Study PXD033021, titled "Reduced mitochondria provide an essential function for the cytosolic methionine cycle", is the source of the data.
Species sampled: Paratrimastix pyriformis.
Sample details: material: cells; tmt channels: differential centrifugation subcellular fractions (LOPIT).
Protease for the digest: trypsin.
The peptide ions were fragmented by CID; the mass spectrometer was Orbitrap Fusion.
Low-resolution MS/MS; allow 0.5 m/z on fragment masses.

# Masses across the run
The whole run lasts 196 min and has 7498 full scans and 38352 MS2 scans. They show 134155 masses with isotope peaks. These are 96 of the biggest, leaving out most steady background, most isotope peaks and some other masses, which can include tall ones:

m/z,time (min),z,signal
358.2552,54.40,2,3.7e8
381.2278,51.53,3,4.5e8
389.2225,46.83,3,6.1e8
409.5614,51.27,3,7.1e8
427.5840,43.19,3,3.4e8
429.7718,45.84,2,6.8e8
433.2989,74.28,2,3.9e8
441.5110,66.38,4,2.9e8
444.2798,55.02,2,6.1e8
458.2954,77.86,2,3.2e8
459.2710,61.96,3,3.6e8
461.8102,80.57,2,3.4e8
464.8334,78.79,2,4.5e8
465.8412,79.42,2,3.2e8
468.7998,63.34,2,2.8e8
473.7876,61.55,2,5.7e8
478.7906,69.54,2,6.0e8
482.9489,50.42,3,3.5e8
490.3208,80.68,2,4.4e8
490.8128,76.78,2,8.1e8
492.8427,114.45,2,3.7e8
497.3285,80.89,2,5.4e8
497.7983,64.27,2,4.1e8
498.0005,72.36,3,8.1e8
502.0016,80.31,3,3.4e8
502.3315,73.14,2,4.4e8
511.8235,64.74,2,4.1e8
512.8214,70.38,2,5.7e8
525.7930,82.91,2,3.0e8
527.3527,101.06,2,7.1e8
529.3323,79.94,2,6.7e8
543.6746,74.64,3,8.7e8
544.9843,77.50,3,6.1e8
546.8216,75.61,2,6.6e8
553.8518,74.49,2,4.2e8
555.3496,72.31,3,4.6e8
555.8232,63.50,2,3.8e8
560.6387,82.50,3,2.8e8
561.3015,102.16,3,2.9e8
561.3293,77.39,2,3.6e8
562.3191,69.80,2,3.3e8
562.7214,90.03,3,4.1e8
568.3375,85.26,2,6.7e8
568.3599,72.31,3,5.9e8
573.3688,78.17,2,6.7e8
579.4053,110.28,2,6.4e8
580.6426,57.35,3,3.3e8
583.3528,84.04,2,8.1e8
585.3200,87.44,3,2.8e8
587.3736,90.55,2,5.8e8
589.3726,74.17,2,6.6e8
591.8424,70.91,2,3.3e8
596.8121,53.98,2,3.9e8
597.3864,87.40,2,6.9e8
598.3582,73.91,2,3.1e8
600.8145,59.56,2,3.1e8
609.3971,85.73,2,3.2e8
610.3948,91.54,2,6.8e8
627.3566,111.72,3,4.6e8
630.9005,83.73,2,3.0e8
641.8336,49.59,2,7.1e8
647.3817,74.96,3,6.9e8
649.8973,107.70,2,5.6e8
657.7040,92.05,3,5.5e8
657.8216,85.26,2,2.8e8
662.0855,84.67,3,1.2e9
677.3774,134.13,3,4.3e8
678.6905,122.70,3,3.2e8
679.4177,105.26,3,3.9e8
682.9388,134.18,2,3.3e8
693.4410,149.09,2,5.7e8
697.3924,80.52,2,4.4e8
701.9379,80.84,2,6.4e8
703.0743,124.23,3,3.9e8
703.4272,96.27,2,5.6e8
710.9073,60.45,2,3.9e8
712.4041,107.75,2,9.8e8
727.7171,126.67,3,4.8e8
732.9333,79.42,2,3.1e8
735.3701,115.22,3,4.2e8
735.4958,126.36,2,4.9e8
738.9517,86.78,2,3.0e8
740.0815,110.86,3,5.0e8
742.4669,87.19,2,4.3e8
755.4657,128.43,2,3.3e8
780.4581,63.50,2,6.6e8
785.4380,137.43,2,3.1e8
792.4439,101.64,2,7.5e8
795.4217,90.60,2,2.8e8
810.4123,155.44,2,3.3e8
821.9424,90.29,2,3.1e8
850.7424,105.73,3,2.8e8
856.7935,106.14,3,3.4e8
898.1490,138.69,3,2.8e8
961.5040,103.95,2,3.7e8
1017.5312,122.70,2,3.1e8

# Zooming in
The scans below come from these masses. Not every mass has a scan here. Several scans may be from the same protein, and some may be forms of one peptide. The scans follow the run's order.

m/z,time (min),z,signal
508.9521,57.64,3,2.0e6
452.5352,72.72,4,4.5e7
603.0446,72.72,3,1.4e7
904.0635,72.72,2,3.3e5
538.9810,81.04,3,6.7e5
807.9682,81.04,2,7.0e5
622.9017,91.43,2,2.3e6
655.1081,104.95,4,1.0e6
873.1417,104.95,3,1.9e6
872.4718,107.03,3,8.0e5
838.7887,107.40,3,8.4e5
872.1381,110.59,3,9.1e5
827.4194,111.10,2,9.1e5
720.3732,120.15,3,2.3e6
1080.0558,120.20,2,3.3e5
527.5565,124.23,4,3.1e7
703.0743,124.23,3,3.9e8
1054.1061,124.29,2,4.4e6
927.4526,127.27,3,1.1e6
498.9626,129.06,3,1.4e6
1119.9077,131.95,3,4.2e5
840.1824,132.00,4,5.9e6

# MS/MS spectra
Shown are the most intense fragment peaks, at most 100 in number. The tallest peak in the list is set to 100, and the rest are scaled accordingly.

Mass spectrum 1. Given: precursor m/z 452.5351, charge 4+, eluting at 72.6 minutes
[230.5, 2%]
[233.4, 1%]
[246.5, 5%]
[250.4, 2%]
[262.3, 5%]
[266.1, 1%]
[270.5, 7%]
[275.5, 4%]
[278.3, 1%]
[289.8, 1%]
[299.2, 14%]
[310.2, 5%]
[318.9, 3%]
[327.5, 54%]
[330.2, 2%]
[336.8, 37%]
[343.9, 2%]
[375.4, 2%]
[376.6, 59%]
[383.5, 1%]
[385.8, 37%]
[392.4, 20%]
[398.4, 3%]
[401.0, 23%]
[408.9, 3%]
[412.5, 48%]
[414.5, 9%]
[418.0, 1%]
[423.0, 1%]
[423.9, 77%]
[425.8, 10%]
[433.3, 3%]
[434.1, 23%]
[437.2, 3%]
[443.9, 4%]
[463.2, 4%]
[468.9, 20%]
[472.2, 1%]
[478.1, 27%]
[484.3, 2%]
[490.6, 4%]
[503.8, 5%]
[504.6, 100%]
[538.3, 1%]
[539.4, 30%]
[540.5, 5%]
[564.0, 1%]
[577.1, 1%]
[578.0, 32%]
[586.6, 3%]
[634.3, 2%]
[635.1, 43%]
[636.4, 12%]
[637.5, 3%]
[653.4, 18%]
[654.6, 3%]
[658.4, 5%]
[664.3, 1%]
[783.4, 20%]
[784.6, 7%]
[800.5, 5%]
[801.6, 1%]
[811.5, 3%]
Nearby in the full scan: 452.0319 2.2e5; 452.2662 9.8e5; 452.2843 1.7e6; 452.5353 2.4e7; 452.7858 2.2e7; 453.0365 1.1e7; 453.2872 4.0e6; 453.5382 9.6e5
What each peak is: 376.6 (y1), 539.4 (y2), 653.4 (y3), 327.5 (y3++), 800.5 (y4), 401.0 (y4++), 412.5 (b3++), 299.2 (b4+++), 504.6 (b5++), 336.8 (b5+++), 578.0 (b6++), 385.8 (b6+++), 635.1 (b7++), 423.9 (b7+++), 478.1 (b8+++), 636.4 (y3-NH3), 783.4 (y4-NH3), 540.5 (y2 iso1), 637.5 (y3-NH3 iso1), 654.6 (y3 iso1), 801.6 (y4 iso1)
Peptide matches: {"(tmt)-K(tmt)VHAIFNYK(tmt)": "confident"}

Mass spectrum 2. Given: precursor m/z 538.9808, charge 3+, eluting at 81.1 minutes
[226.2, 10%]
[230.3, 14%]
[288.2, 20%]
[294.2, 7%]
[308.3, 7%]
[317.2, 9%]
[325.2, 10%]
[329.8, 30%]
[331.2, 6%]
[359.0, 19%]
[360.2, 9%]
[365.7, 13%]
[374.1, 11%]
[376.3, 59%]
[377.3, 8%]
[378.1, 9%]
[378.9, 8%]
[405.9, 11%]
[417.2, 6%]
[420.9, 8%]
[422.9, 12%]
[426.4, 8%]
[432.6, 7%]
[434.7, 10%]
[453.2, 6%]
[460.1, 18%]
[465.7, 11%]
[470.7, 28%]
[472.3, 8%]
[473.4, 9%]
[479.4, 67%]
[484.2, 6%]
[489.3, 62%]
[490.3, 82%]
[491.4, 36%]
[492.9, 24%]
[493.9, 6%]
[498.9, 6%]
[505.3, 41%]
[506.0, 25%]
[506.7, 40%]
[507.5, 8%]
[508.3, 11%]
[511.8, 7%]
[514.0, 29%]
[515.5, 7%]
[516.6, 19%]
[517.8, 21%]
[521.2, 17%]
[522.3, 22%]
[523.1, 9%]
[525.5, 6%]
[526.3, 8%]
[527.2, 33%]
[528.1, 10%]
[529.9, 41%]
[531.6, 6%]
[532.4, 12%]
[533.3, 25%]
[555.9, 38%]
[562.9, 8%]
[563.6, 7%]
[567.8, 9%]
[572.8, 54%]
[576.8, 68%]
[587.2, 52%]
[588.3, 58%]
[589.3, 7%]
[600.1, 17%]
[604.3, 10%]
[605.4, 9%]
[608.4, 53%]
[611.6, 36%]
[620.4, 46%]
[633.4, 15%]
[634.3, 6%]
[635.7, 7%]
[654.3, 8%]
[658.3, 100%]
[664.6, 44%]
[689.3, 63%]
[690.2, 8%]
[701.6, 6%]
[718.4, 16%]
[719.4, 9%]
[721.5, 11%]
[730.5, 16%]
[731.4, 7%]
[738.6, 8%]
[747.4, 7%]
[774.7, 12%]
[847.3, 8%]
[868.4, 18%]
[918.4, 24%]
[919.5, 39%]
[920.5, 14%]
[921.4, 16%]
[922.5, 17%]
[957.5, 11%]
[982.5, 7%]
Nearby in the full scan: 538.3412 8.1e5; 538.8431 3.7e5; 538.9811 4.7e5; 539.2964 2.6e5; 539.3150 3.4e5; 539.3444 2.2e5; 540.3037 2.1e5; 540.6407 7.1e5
What each peak is: 376.3 (y1), 505.3 (y2), 633.4 (y3), 317.2 (y3++), 747.4 (y4), 374.1 (y4++), 957.5 (y6), 479.4 (y6++), 490.3 (b2), 587.2 (b3), 658.3 (b4), 378.1 (b5++), 868.4 (b6), 434.7 (b6++), 982.5 (b7), 555.9 (b8++), 620.4 (b9++), 472.3 (b2-H2O), 377.3 (y1 iso1), 491.4 (b2 iso1), 634.3 (y3 iso1)
Peptide matches: {"(tmt)-LM(ox)PAPLNQEK(tmt)": "confident"}

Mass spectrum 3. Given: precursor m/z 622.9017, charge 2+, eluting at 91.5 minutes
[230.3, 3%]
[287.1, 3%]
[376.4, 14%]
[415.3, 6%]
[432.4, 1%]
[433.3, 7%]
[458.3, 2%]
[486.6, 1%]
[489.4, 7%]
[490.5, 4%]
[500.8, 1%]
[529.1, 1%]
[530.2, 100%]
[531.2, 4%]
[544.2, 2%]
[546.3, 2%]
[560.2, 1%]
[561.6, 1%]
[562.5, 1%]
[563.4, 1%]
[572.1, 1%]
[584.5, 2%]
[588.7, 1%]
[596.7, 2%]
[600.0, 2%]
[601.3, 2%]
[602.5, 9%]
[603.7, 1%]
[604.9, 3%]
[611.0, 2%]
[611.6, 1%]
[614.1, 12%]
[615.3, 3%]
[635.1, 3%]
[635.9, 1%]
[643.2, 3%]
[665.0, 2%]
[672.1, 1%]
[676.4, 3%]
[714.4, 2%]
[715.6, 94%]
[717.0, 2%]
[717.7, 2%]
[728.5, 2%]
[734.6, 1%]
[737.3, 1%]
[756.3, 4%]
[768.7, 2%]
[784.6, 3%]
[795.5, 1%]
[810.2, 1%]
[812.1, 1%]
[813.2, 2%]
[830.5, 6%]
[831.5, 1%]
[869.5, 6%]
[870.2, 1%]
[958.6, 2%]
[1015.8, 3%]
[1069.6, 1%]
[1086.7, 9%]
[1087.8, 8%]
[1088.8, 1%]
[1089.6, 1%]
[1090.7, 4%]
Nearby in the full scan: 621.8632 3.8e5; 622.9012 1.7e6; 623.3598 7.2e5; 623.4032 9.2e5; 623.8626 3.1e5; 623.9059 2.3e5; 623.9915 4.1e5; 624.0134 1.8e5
What each peak is: 376.4 (y1), 489.4 (y2), 602.5 (y3), 715.6 (y4), 830.5 (y5), 287.1 (b1), 415.3 (b2), 530.2 (b3), 643.2 (b4), 756.3 (b5), 869.5 (b6), 584.5 (y3-H2O), 614.1 (precursor-H2O++), 531.2 (b3 iso1), 831.5 (y5 iso1)
Peptide matches: {"(tmt)-GQN(deam)LLIK(tmt)": "confident"}

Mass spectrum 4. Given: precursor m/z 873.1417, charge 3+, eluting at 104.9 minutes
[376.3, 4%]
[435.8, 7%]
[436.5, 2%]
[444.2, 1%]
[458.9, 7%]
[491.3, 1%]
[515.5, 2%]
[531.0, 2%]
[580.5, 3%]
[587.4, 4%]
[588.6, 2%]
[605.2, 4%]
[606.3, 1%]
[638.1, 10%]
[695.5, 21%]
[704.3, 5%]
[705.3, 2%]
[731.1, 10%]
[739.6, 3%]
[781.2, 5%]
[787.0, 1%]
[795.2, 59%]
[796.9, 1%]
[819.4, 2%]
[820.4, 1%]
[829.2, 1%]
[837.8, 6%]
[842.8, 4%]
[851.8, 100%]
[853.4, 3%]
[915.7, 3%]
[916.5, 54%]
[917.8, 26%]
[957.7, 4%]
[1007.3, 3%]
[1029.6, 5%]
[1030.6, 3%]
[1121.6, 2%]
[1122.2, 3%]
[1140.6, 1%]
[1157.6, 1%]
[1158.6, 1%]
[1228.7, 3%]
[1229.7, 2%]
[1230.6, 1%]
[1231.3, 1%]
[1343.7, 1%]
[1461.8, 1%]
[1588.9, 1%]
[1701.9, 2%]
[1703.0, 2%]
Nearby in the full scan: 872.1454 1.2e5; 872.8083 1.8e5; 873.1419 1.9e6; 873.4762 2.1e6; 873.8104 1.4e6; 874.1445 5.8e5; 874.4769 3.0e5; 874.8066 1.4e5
What each peak is: 376.3 (y1), 491.3 (y2), 605.2 (y3), 819.4 (y5), 916.5 (y6), 458.9 (y6++), 1029.6 (y7), 1157.6 (y8), 1228.7 (y9), 1343.7 (y10), 587.4 (b1), 435.8 (b4++), 580.5 (b6++), 638.1 (b7++), 695.5 (b8++), 731.1 (b9++), 1588.9 (b10), 795.2 (b10++), 1701.9 (b11), 851.8 (b11++), 957.7 (b13++), 853.4 (b4-NH3), 588.6 (b1 iso1), 606.3 (y3 iso1), 1030.6 (y7 iso1), 1158.6 (y8 iso1), 1229.7 (y9 iso1), 1703.0 (b11 iso1)
Peptide matches: {"(tmt)-K(tmt)PADW(kyn)VDDAQIPDVNDK(tmt)": "probable"}

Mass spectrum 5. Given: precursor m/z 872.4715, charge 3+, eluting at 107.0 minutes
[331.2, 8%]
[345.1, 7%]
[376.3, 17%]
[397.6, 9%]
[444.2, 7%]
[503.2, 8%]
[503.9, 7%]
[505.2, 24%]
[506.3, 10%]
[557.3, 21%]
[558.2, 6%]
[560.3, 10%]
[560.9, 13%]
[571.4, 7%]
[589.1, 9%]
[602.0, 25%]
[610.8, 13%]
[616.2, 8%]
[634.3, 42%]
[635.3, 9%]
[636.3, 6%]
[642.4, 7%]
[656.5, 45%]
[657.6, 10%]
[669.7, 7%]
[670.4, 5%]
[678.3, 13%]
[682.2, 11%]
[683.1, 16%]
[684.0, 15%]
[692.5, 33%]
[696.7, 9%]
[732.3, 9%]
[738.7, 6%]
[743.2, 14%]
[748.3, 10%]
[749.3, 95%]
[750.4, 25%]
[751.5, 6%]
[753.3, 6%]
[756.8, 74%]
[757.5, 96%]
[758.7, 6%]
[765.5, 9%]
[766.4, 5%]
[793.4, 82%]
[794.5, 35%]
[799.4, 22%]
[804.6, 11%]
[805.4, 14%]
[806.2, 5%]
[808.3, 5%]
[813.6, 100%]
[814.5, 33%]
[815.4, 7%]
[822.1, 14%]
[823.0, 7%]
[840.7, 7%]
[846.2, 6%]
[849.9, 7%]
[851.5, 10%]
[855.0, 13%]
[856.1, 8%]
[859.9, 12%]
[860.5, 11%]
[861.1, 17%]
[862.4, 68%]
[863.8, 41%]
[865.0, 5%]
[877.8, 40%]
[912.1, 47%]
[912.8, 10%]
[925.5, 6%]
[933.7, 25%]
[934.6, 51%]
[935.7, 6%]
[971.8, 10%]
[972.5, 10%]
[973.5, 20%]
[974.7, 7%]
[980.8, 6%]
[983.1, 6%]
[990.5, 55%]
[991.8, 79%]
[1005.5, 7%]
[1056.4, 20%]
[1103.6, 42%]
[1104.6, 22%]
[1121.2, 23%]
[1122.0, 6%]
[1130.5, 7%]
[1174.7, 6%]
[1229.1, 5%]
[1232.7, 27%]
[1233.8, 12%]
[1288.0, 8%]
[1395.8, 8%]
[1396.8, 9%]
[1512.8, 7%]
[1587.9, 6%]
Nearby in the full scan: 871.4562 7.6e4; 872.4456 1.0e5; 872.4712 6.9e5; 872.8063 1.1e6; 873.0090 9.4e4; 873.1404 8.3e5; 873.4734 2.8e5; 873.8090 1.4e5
What each peak is: 376.3 (y1), 505.2 (y2), 634.3 (y3), 749.3 (y4), 862.4 (y5), 990.5 (y6), 1103.6 (y7), 1232.7 (y8), 1395.8 (y9), 863.8 (y12++), 912.1 (y13++), 331.2 (b1), 444.2 (b2), 557.3 (b3), 656.5 (b4), 793.4 (b5), 1005.5 (b7), 503.2 (b7++), 560.3 (b8++), 610.8 (b9++), 692.5 (b10++), 1512.8 (b11), 756.8 (b11++), 813.6 (b12++), 877.8 (b13++), 991.8 (b15++), 1056.4 (b16++), 616.2 (y3-H2O), 732.3 (y4-NH3), 972.5 (y6-H2O), 973.5 (y6-NH3), 804.6 (b12-H2O++), 765.5 (a5), 506.3 (y2 iso1), 558.2 (b3 iso1), 635.3 (y3 iso1), 657.6 (b4 iso1), 750.4 (y4 iso1), 794.5 (b5 iso1), 974.7 (y6-NH3 iso1), 1104.6 (y7 iso1), 1233.8 (y8 iso1)
Peptide matches: {"(tmt)-TLIVHPDNTYEIQIDEEK(tmt)": "confident"}

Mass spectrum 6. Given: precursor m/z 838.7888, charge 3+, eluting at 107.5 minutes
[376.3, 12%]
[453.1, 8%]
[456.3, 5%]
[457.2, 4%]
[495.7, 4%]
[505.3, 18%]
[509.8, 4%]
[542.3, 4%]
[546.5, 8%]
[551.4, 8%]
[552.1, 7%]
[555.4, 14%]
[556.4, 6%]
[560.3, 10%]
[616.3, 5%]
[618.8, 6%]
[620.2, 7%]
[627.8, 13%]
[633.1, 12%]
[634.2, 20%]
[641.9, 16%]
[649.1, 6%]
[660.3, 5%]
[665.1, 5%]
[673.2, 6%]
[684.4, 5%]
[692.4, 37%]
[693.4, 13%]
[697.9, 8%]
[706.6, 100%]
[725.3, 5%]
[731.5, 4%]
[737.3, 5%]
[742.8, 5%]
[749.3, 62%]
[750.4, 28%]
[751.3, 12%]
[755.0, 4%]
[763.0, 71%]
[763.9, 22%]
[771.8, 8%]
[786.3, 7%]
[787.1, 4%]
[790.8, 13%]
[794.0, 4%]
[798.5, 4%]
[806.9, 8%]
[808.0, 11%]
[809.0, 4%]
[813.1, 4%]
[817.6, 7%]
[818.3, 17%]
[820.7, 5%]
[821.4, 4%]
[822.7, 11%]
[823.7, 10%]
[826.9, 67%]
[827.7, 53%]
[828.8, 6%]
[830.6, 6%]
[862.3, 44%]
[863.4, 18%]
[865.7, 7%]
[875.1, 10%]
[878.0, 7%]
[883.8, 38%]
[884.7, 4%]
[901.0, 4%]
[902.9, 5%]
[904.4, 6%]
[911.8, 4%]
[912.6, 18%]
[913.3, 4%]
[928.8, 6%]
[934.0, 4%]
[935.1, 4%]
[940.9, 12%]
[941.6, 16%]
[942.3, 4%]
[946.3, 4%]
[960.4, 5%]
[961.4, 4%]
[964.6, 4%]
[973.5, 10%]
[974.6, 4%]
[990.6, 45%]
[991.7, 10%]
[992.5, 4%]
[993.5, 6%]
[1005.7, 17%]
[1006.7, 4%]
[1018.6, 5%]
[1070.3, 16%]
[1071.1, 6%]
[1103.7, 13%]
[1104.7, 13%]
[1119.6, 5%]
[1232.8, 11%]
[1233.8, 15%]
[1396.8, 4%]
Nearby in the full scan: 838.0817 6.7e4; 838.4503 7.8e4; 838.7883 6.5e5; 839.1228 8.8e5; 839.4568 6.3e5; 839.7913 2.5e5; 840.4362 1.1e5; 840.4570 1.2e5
Against scan 5, this peptide measures about 101.05 Da lighter. Shared peaks include scan 5's y1, y2, y3, y4, y5, y6, y7 and y8. Moved by the same mass, divided by the ion's charge: that scan's b3 to 456.3 (b2 here), b4 to 555.4 (b3 here), b5 to 692.4 (b4 here), b7 to 904.4 (b6 here), b7++ to 453.1 (b6++ here).
What each peak is: 376.3 (y1), 505.3 (y2), 634.2 (y3), 749.3 (y4), 862.3 (y5), 990.6 (y6), 1103.7 (y7), 1232.8 (y8), 456.3 (b2), 555.4 (b3), 692.4 (b4), 904.4 (b6), 453.1 (b6++), 1018.6 (b7), 1119.6 (b8), 560.3 (b8++), 641.9 (b9++), 706.6 (b10++), 763.0 (b11++), 826.9 (b12++), 883.8 (b13++), 940.9 (b14++), 1005.7 (b15++), 1070.3 (b16++), 616.3 (y3-H2O), 973.5 (y6-NH3), 556.4 (b3 iso1), 693.4 (b4 iso1), 750.4 (y4 iso1), 974.6 (y6-NH3 iso1), 991.7 (y6 iso1)
Peptide matches: {"(tmt)-LIVHPDNTYEIQIDEEK(tmt)": "confident"}

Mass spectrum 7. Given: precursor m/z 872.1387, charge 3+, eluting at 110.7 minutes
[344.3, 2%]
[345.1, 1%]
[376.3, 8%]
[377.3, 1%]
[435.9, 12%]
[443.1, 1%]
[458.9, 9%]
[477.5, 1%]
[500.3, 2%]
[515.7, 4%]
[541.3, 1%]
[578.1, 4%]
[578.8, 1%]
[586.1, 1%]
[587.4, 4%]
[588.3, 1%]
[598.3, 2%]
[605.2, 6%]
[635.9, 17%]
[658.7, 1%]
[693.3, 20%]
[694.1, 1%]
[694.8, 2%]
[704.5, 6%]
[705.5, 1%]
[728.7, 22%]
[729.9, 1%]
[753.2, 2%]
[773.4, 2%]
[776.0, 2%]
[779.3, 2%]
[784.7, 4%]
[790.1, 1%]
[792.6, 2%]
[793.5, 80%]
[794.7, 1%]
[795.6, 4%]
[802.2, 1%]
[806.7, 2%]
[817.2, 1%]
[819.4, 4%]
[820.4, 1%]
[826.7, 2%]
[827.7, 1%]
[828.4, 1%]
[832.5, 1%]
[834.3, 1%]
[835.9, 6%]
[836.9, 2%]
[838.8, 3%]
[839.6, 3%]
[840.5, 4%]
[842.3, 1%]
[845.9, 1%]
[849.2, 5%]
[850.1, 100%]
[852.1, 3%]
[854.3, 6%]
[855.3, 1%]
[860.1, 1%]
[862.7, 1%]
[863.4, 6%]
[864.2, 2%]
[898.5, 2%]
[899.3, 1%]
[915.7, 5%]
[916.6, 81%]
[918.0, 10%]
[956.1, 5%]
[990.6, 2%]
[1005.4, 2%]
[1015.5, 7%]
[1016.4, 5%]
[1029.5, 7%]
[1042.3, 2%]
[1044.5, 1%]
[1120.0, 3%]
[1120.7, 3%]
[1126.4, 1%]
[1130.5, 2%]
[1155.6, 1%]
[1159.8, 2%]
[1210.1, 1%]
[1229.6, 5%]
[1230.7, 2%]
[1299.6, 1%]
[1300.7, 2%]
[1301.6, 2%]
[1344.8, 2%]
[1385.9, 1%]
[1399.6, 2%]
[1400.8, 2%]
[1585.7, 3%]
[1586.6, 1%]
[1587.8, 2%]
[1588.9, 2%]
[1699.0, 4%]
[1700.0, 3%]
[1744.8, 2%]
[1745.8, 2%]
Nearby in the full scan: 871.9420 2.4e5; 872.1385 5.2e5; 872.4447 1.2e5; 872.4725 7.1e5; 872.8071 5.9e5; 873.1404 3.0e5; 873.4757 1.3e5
Against scan 4, the neutral mass is about 3.01 Da lighter. The peaks in common include scan 4's b4++, y1, y3, y5, y6, y6++ and y7. Moved by the same mass, divided by the ion's charge: scan 4's b10 to 1585.7, b10++ to 793.5, b11 to 1699.0, b11++ to 850.1, b13++ to 956.1.
What each peak is: 376.3 (y1), 605.2 (y3), 704.5 (y4), 819.4 (y5), 916.6 (y6), 458.9 (y6++), 1029.5 (y7), 1229.6 (y9), 1344.8 (y10), 435.9 (b4++), 635.9 (b7++), 693.3 (b8++), 728.7 (b9++), 1585.7 (b10), 793.5 (b10++), 1699.0 (b11), 850.1 (b11++), 956.1 (b13++), 1120.0 (b16++), 377.3 (y1 iso1), 705.5 (y4 iso1), 820.4 (y5 iso1), 1230.7 (y9 iso1), 1586.6 (b10 iso1), 1700.0 (b11 iso1)
Peptide matches: {"(tmt)-K(tmt)PADWVDDAQ(deam)IPDVNDK(tmt)": "confident"}

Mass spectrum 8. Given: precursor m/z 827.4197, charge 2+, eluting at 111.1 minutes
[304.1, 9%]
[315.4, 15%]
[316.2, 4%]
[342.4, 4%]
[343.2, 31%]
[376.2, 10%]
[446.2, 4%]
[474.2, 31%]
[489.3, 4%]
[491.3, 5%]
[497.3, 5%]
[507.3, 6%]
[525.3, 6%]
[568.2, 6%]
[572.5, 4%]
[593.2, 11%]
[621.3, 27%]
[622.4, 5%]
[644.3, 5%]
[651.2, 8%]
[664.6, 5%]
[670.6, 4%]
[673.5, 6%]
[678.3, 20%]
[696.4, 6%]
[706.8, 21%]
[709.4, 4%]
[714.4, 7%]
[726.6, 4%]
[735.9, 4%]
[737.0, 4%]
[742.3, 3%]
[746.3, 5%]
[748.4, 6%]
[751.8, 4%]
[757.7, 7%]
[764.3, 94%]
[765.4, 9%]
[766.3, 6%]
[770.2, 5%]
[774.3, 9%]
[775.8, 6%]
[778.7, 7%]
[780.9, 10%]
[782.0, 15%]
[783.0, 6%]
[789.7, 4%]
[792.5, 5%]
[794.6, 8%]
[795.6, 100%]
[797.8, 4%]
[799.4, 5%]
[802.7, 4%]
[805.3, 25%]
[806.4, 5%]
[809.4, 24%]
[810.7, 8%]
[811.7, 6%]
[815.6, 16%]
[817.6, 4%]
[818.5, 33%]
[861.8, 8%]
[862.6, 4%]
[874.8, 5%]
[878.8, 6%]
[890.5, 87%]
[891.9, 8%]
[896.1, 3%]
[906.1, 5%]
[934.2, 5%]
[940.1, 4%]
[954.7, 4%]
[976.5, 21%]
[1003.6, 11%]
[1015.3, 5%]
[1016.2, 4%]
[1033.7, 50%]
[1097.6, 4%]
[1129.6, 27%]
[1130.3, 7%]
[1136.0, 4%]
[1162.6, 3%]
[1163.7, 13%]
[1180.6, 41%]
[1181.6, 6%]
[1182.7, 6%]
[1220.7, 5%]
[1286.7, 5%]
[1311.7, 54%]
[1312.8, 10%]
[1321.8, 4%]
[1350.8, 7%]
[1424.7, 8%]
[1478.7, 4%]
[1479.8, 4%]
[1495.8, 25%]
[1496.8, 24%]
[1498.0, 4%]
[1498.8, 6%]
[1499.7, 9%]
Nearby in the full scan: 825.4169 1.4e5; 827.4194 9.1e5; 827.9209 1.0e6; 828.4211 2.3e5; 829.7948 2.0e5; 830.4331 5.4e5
What each peak is: 491.3 (y5), 651.2 (y6), 764.3 (y7), 976.5 (y9), 1033.7 (y10), 1180.6 (y11), 1311.7 (y12), 343.2 (b1), 474.2 (b2), 621.3 (b3), 678.3 (b4), 890.5 (b6), 1003.6 (b7), 1163.7 (b8), 1220.7 (b9), 1321.8 (b10), 746.3 (y7-H2O), 1162.6 (y11-H2O), 315.4 (a1), 818.5 (precursor-H2O++), 622.4 (b3 iso1), 765.4 (y7 iso1), 1181.6 (y11 iso1), 1312.8 (y12 iso1)
Peptide matches: {"(tmt)-IMFGPDIC(cam)GTGTR": "confident"}

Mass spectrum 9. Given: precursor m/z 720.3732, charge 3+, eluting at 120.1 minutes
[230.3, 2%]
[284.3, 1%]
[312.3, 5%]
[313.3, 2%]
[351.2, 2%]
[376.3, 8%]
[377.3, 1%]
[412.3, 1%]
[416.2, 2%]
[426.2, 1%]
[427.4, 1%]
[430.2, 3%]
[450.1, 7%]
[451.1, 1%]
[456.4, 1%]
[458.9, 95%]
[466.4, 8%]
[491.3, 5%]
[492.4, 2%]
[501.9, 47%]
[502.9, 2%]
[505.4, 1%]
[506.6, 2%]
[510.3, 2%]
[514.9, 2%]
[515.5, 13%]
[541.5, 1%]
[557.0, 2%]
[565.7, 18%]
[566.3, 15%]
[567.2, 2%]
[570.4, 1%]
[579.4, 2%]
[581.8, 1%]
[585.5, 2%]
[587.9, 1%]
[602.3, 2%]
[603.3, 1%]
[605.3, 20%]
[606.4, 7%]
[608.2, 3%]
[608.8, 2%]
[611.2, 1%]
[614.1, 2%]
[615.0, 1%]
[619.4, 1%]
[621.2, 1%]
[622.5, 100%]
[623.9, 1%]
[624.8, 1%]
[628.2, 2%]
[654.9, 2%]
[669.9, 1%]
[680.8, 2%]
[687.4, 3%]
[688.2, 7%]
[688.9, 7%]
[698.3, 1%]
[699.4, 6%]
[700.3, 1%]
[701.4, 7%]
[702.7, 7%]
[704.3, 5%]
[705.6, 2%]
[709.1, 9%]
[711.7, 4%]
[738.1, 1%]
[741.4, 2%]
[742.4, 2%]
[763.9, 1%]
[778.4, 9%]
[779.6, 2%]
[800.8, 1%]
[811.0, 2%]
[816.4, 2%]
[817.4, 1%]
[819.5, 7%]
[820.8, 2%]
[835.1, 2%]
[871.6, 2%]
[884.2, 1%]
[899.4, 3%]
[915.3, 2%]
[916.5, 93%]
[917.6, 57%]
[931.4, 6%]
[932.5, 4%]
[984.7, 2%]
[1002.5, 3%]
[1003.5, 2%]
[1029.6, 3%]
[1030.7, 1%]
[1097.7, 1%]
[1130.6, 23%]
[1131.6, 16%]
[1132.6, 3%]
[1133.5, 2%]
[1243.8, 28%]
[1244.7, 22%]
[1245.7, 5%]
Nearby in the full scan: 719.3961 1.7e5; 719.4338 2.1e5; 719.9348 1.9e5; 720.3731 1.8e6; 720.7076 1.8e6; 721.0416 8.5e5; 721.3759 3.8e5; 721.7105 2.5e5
Relative to scan 7, the neutral mass is about 455.30 Da lighter. Recurring here: that scan's y1, y3, y4, y5, y6, y6++ and y7. Moved by the same mass, divided by the ion's charge: that scan's b10 to 1130.6 (b8 here), b10++ to 565.7 (b8++ here), b11 to 1243.8 (b9 here), b11++ to 622.5 (b9++ here).
What each peak is: 376.3 (y1), 491.3 (y2), 605.3 (y3), 704.3 (y4), 819.5 (y5), 916.5 (y6), 458.9 (y6++), 1029.6 (y7), 515.5 (y7++), 579.4 (y8++), 701.4 (b4), 816.4 (b5), 931.4 (b6), 1002.5 (b7), 501.9 (b7++), 1130.6 (b8), 565.7 (b8++), 1243.8 (b9), 622.5 (b9++), 687.4 (y4-NH3), 899.4 (y6-NH3), 377.3 (y1 iso1), 492.4 (y2 iso1), 606.4 (y3 iso1), 817.4 (b5 iso1), 917.6 (y6 iso1), 932.5 (b6 iso1), 1003.5 (b7 iso1), 1030.7 (y7 iso1), 1131.6 (b8 iso1), 1244.7 (b9 iso1)
Peptide matches: {"(tmt)-ADWVDDAQIPDVNDK(tmt)": "confident"}

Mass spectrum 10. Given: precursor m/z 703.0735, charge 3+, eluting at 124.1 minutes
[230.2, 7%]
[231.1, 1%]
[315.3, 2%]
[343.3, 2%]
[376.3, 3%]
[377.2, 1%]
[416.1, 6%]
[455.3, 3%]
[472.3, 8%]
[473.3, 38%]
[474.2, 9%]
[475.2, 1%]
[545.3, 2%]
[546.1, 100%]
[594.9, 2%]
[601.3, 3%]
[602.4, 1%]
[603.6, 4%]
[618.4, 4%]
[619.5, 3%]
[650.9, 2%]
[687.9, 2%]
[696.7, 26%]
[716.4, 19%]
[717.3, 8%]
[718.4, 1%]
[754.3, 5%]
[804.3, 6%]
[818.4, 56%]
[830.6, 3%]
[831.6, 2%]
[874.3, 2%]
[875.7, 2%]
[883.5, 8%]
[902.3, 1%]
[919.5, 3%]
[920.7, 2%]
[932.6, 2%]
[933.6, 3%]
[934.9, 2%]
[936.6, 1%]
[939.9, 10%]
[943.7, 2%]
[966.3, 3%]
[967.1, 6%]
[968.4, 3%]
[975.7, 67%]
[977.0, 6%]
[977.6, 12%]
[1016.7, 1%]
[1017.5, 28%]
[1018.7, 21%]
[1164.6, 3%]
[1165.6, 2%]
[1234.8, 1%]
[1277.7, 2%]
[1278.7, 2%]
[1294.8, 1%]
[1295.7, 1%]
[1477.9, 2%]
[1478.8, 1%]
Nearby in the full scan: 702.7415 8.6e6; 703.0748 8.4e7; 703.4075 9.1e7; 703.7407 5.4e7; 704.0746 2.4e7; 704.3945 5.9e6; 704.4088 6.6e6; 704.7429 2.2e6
What each peak is: 376.3 (y1), 473.3 (y2), 830.6 (y3), 943.7 (y4), 603.6 (y6++), 696.7 (y7++), 883.5 (y10++), 343.3 (b1), 472.3 (b2), 601.3 (b3), 716.4 (b4), 1017.5 (b6), 1164.6 (b7), 1277.7 (b8), 455.3 (y2-H2O), 315.3 (a1), 546.1 (y5++ or y9+++), 818.4 (y9++ or b9++), 377.2 (y1 iso1), 474.2 (y2 iso1), 602.4 (b3 iso1), 717.3 (b4 iso1), 831.6 (y3 iso1), 1018.7 (b6 iso1), 1165.6 (b7 iso1), 1278.7 (b8 iso1)
Peptide matches: {"(tmt)-LEEDWDFLK(tmt)PK(tmt)": "confident"}

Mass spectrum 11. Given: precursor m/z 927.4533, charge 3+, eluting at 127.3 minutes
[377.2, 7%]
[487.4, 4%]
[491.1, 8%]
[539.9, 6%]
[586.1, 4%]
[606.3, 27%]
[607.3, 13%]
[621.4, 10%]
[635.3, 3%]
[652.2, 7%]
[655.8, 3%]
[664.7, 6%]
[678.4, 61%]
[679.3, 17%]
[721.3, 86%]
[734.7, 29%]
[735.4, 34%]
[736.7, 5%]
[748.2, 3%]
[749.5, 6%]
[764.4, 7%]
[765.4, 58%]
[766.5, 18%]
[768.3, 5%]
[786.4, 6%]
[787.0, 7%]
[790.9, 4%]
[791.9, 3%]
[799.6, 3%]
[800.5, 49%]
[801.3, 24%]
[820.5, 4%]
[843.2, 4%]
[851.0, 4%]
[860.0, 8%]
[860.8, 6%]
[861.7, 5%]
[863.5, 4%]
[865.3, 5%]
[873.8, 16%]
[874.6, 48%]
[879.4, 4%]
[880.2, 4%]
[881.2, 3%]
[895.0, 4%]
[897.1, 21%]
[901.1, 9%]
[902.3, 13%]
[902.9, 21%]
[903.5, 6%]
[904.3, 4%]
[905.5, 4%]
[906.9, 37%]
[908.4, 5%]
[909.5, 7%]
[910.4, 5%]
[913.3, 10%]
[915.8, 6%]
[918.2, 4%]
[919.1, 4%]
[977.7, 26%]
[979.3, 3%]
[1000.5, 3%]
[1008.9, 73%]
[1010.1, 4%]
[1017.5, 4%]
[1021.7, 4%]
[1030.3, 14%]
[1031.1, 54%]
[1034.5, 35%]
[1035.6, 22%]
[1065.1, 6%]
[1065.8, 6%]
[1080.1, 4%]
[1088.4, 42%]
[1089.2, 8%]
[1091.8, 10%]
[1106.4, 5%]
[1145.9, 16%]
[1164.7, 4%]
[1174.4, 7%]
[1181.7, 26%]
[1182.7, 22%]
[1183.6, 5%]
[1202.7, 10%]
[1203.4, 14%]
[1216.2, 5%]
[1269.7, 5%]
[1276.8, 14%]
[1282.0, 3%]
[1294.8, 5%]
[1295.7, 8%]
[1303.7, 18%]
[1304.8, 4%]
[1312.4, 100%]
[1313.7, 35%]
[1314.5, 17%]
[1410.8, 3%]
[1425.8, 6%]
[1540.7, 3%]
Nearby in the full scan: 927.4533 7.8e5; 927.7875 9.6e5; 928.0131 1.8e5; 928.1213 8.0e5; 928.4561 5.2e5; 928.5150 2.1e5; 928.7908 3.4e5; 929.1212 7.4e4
What each peak is: none made
Peptide matches: unidentified

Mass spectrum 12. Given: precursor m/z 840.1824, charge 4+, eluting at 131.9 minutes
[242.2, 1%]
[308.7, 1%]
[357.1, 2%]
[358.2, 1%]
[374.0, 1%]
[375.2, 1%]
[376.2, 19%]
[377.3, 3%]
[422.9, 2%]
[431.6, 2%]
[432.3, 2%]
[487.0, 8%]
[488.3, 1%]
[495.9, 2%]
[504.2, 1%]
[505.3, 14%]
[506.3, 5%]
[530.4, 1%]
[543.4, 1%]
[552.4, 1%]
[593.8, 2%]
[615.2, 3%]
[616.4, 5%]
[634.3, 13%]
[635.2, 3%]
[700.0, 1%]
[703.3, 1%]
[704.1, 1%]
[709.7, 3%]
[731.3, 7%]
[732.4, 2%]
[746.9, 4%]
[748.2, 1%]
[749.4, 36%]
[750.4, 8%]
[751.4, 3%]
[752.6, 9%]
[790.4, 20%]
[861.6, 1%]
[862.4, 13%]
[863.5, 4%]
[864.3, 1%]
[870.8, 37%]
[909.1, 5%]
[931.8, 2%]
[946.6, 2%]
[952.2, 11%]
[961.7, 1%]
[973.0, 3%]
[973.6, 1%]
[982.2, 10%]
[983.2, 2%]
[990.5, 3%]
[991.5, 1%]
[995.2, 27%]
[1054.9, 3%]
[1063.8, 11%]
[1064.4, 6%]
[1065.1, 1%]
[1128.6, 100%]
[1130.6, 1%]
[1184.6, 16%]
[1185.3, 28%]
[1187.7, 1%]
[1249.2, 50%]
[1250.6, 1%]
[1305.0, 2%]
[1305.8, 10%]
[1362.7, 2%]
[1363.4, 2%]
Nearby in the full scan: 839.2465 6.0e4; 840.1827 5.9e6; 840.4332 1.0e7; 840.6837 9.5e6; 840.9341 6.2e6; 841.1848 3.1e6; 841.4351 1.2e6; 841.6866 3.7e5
Against scan 5, the neutral mass is about 742.31 Da heavier. Shared peaks include that scan's y1, y2, y3, y4, y5 and y6. Shifted by that mass, divided by the ion's charge: scan 5's b9++ to 982.2 (b17++ here), b10++ to 1063.8 (b18++ here).
What each peak is: 376.2 (y1), 505.3 (y2), 634.3 (y3), 749.4 (y4), 862.4 (y5), 990.5 (y6), 495.9 (y6++), 487.0 (b8++), 982.2 (b17++), 1063.8 (b18++), 752.6 (b19+++), 870.8 (b22+++), 952.2 (b24+++), 995.2 (b25+++), 616.4 (y3-H2O), 731.3 (y4-H2O), 973.0 (b17-H2O++), 1184.6 (b20++ or y18-H2O++), 377.3 (y1 iso1), 506.3 (y2 iso1), 635.2 (y3 iso1), 732.4 (y4-H2O iso1), 750.4 (y4 iso1), 991.5 (y6 iso1)
Peptide matches: {"TDQLTHLYTLIVHPDNTYEIQIDEEK(tmt)": "confident"}

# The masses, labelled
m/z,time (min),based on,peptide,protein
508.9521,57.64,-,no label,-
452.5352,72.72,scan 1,(tmt)-K(tmt)VHAIFNYK(tmt),Calnexin 1 (A0ABQ8UFE8)
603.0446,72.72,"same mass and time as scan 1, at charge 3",(tmt)-K(tmt)VHAIFNYK(tmt),Calnexin 1 (A0ABQ8UFE8)
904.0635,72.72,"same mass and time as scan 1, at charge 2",(tmt)-K(tmt)VHAIFNYK(tmt),Calnexin 1 (A0ABQ8UFE8)
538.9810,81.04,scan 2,(tmt)-LM(ox)PAPLNQEK(tmt),Calnexin 1 (A0ABQ8UFE8)
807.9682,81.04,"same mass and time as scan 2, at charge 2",(tmt)-LM(ox)PAPLNQEK(tmt),Calnexin 1 (A0ABQ8UFE8)
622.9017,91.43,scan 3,(tmt)-GQN(deam)LLIK(tmt),Calnexin 1 (A0ABQ8UFE8)
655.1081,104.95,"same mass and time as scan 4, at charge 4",(tmt)-K(tmt)PADW(kyn)VDDAQIPDVNDK(tmt),Calnexin 1 (A0ABQ8UFE8)
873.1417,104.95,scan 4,(tmt)-K(tmt)PADW(kyn)VDDAQIPDVNDK(tmt),Calnexin 1 (A0ABQ8UFE8)
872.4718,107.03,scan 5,(tmt)-TLIVHPDNTYEIQIDEEK(tmt),Calnexin 1 (A0ABQ8UFE8)
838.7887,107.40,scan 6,(tmt)-LIVHPDNTYEIQIDEEK(tmt),Calnexin 1 (A0ABQ8UFE8)
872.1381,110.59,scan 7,(tmt)-K(tmt)PADWVDDAQ(deam)IPDVNDK(tmt),Calnexin 1 (A0ABQ8UFE8)
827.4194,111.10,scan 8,(tmt)-IMFGPDIC(cam)GTGTR,Calnexin 1 (A0ABQ8UFE8)
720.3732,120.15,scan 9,(tmt)-ADWVDDAQIPDVNDK(tmt),Calnexin 1 (A0ABQ8UFE8)
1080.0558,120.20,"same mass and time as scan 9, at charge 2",(tmt)-ADWVDDAQIPDVNDK(tmt),Calnexin 1 (A0ABQ8UFE8)
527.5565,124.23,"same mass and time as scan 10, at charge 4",(tmt)-LEEDWDFLK(tmt)PK(tmt),Calnexin 1 (A0ABQ8UFE8)
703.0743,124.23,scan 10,(tmt)-LEEDWDFLK(tmt)PK(tmt),Calnexin 1 (A0ABQ8UFE8)
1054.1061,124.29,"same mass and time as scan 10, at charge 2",(tmt)-LEEDWDFLK(tmt)PK(tmt),Calnexin 1 (A0ABQ8UFE8)
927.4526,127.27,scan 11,no label,-
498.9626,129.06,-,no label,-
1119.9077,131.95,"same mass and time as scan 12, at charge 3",TDQLTHLYTLIVHPDNTYEIQIDEEK(tmt),Calnexin 1 (A0ABQ8UFE8)
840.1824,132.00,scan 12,TDQLTHLYTLIVHPDNTYEIQIDEEK(tmt),Calnexin 1 (A0ABQ8UFE8)

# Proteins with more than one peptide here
- Scans 1, 2, 3, 4, 5, 6, 7, 8, 9, 10 and 12: 10 peptides of Calnexin 1 (PAPYR_8154, A0ABQ8UFE8). These scans cover residues 151-160, 169-197, 204-229, 235-245 and 254-270 of its 877 residues.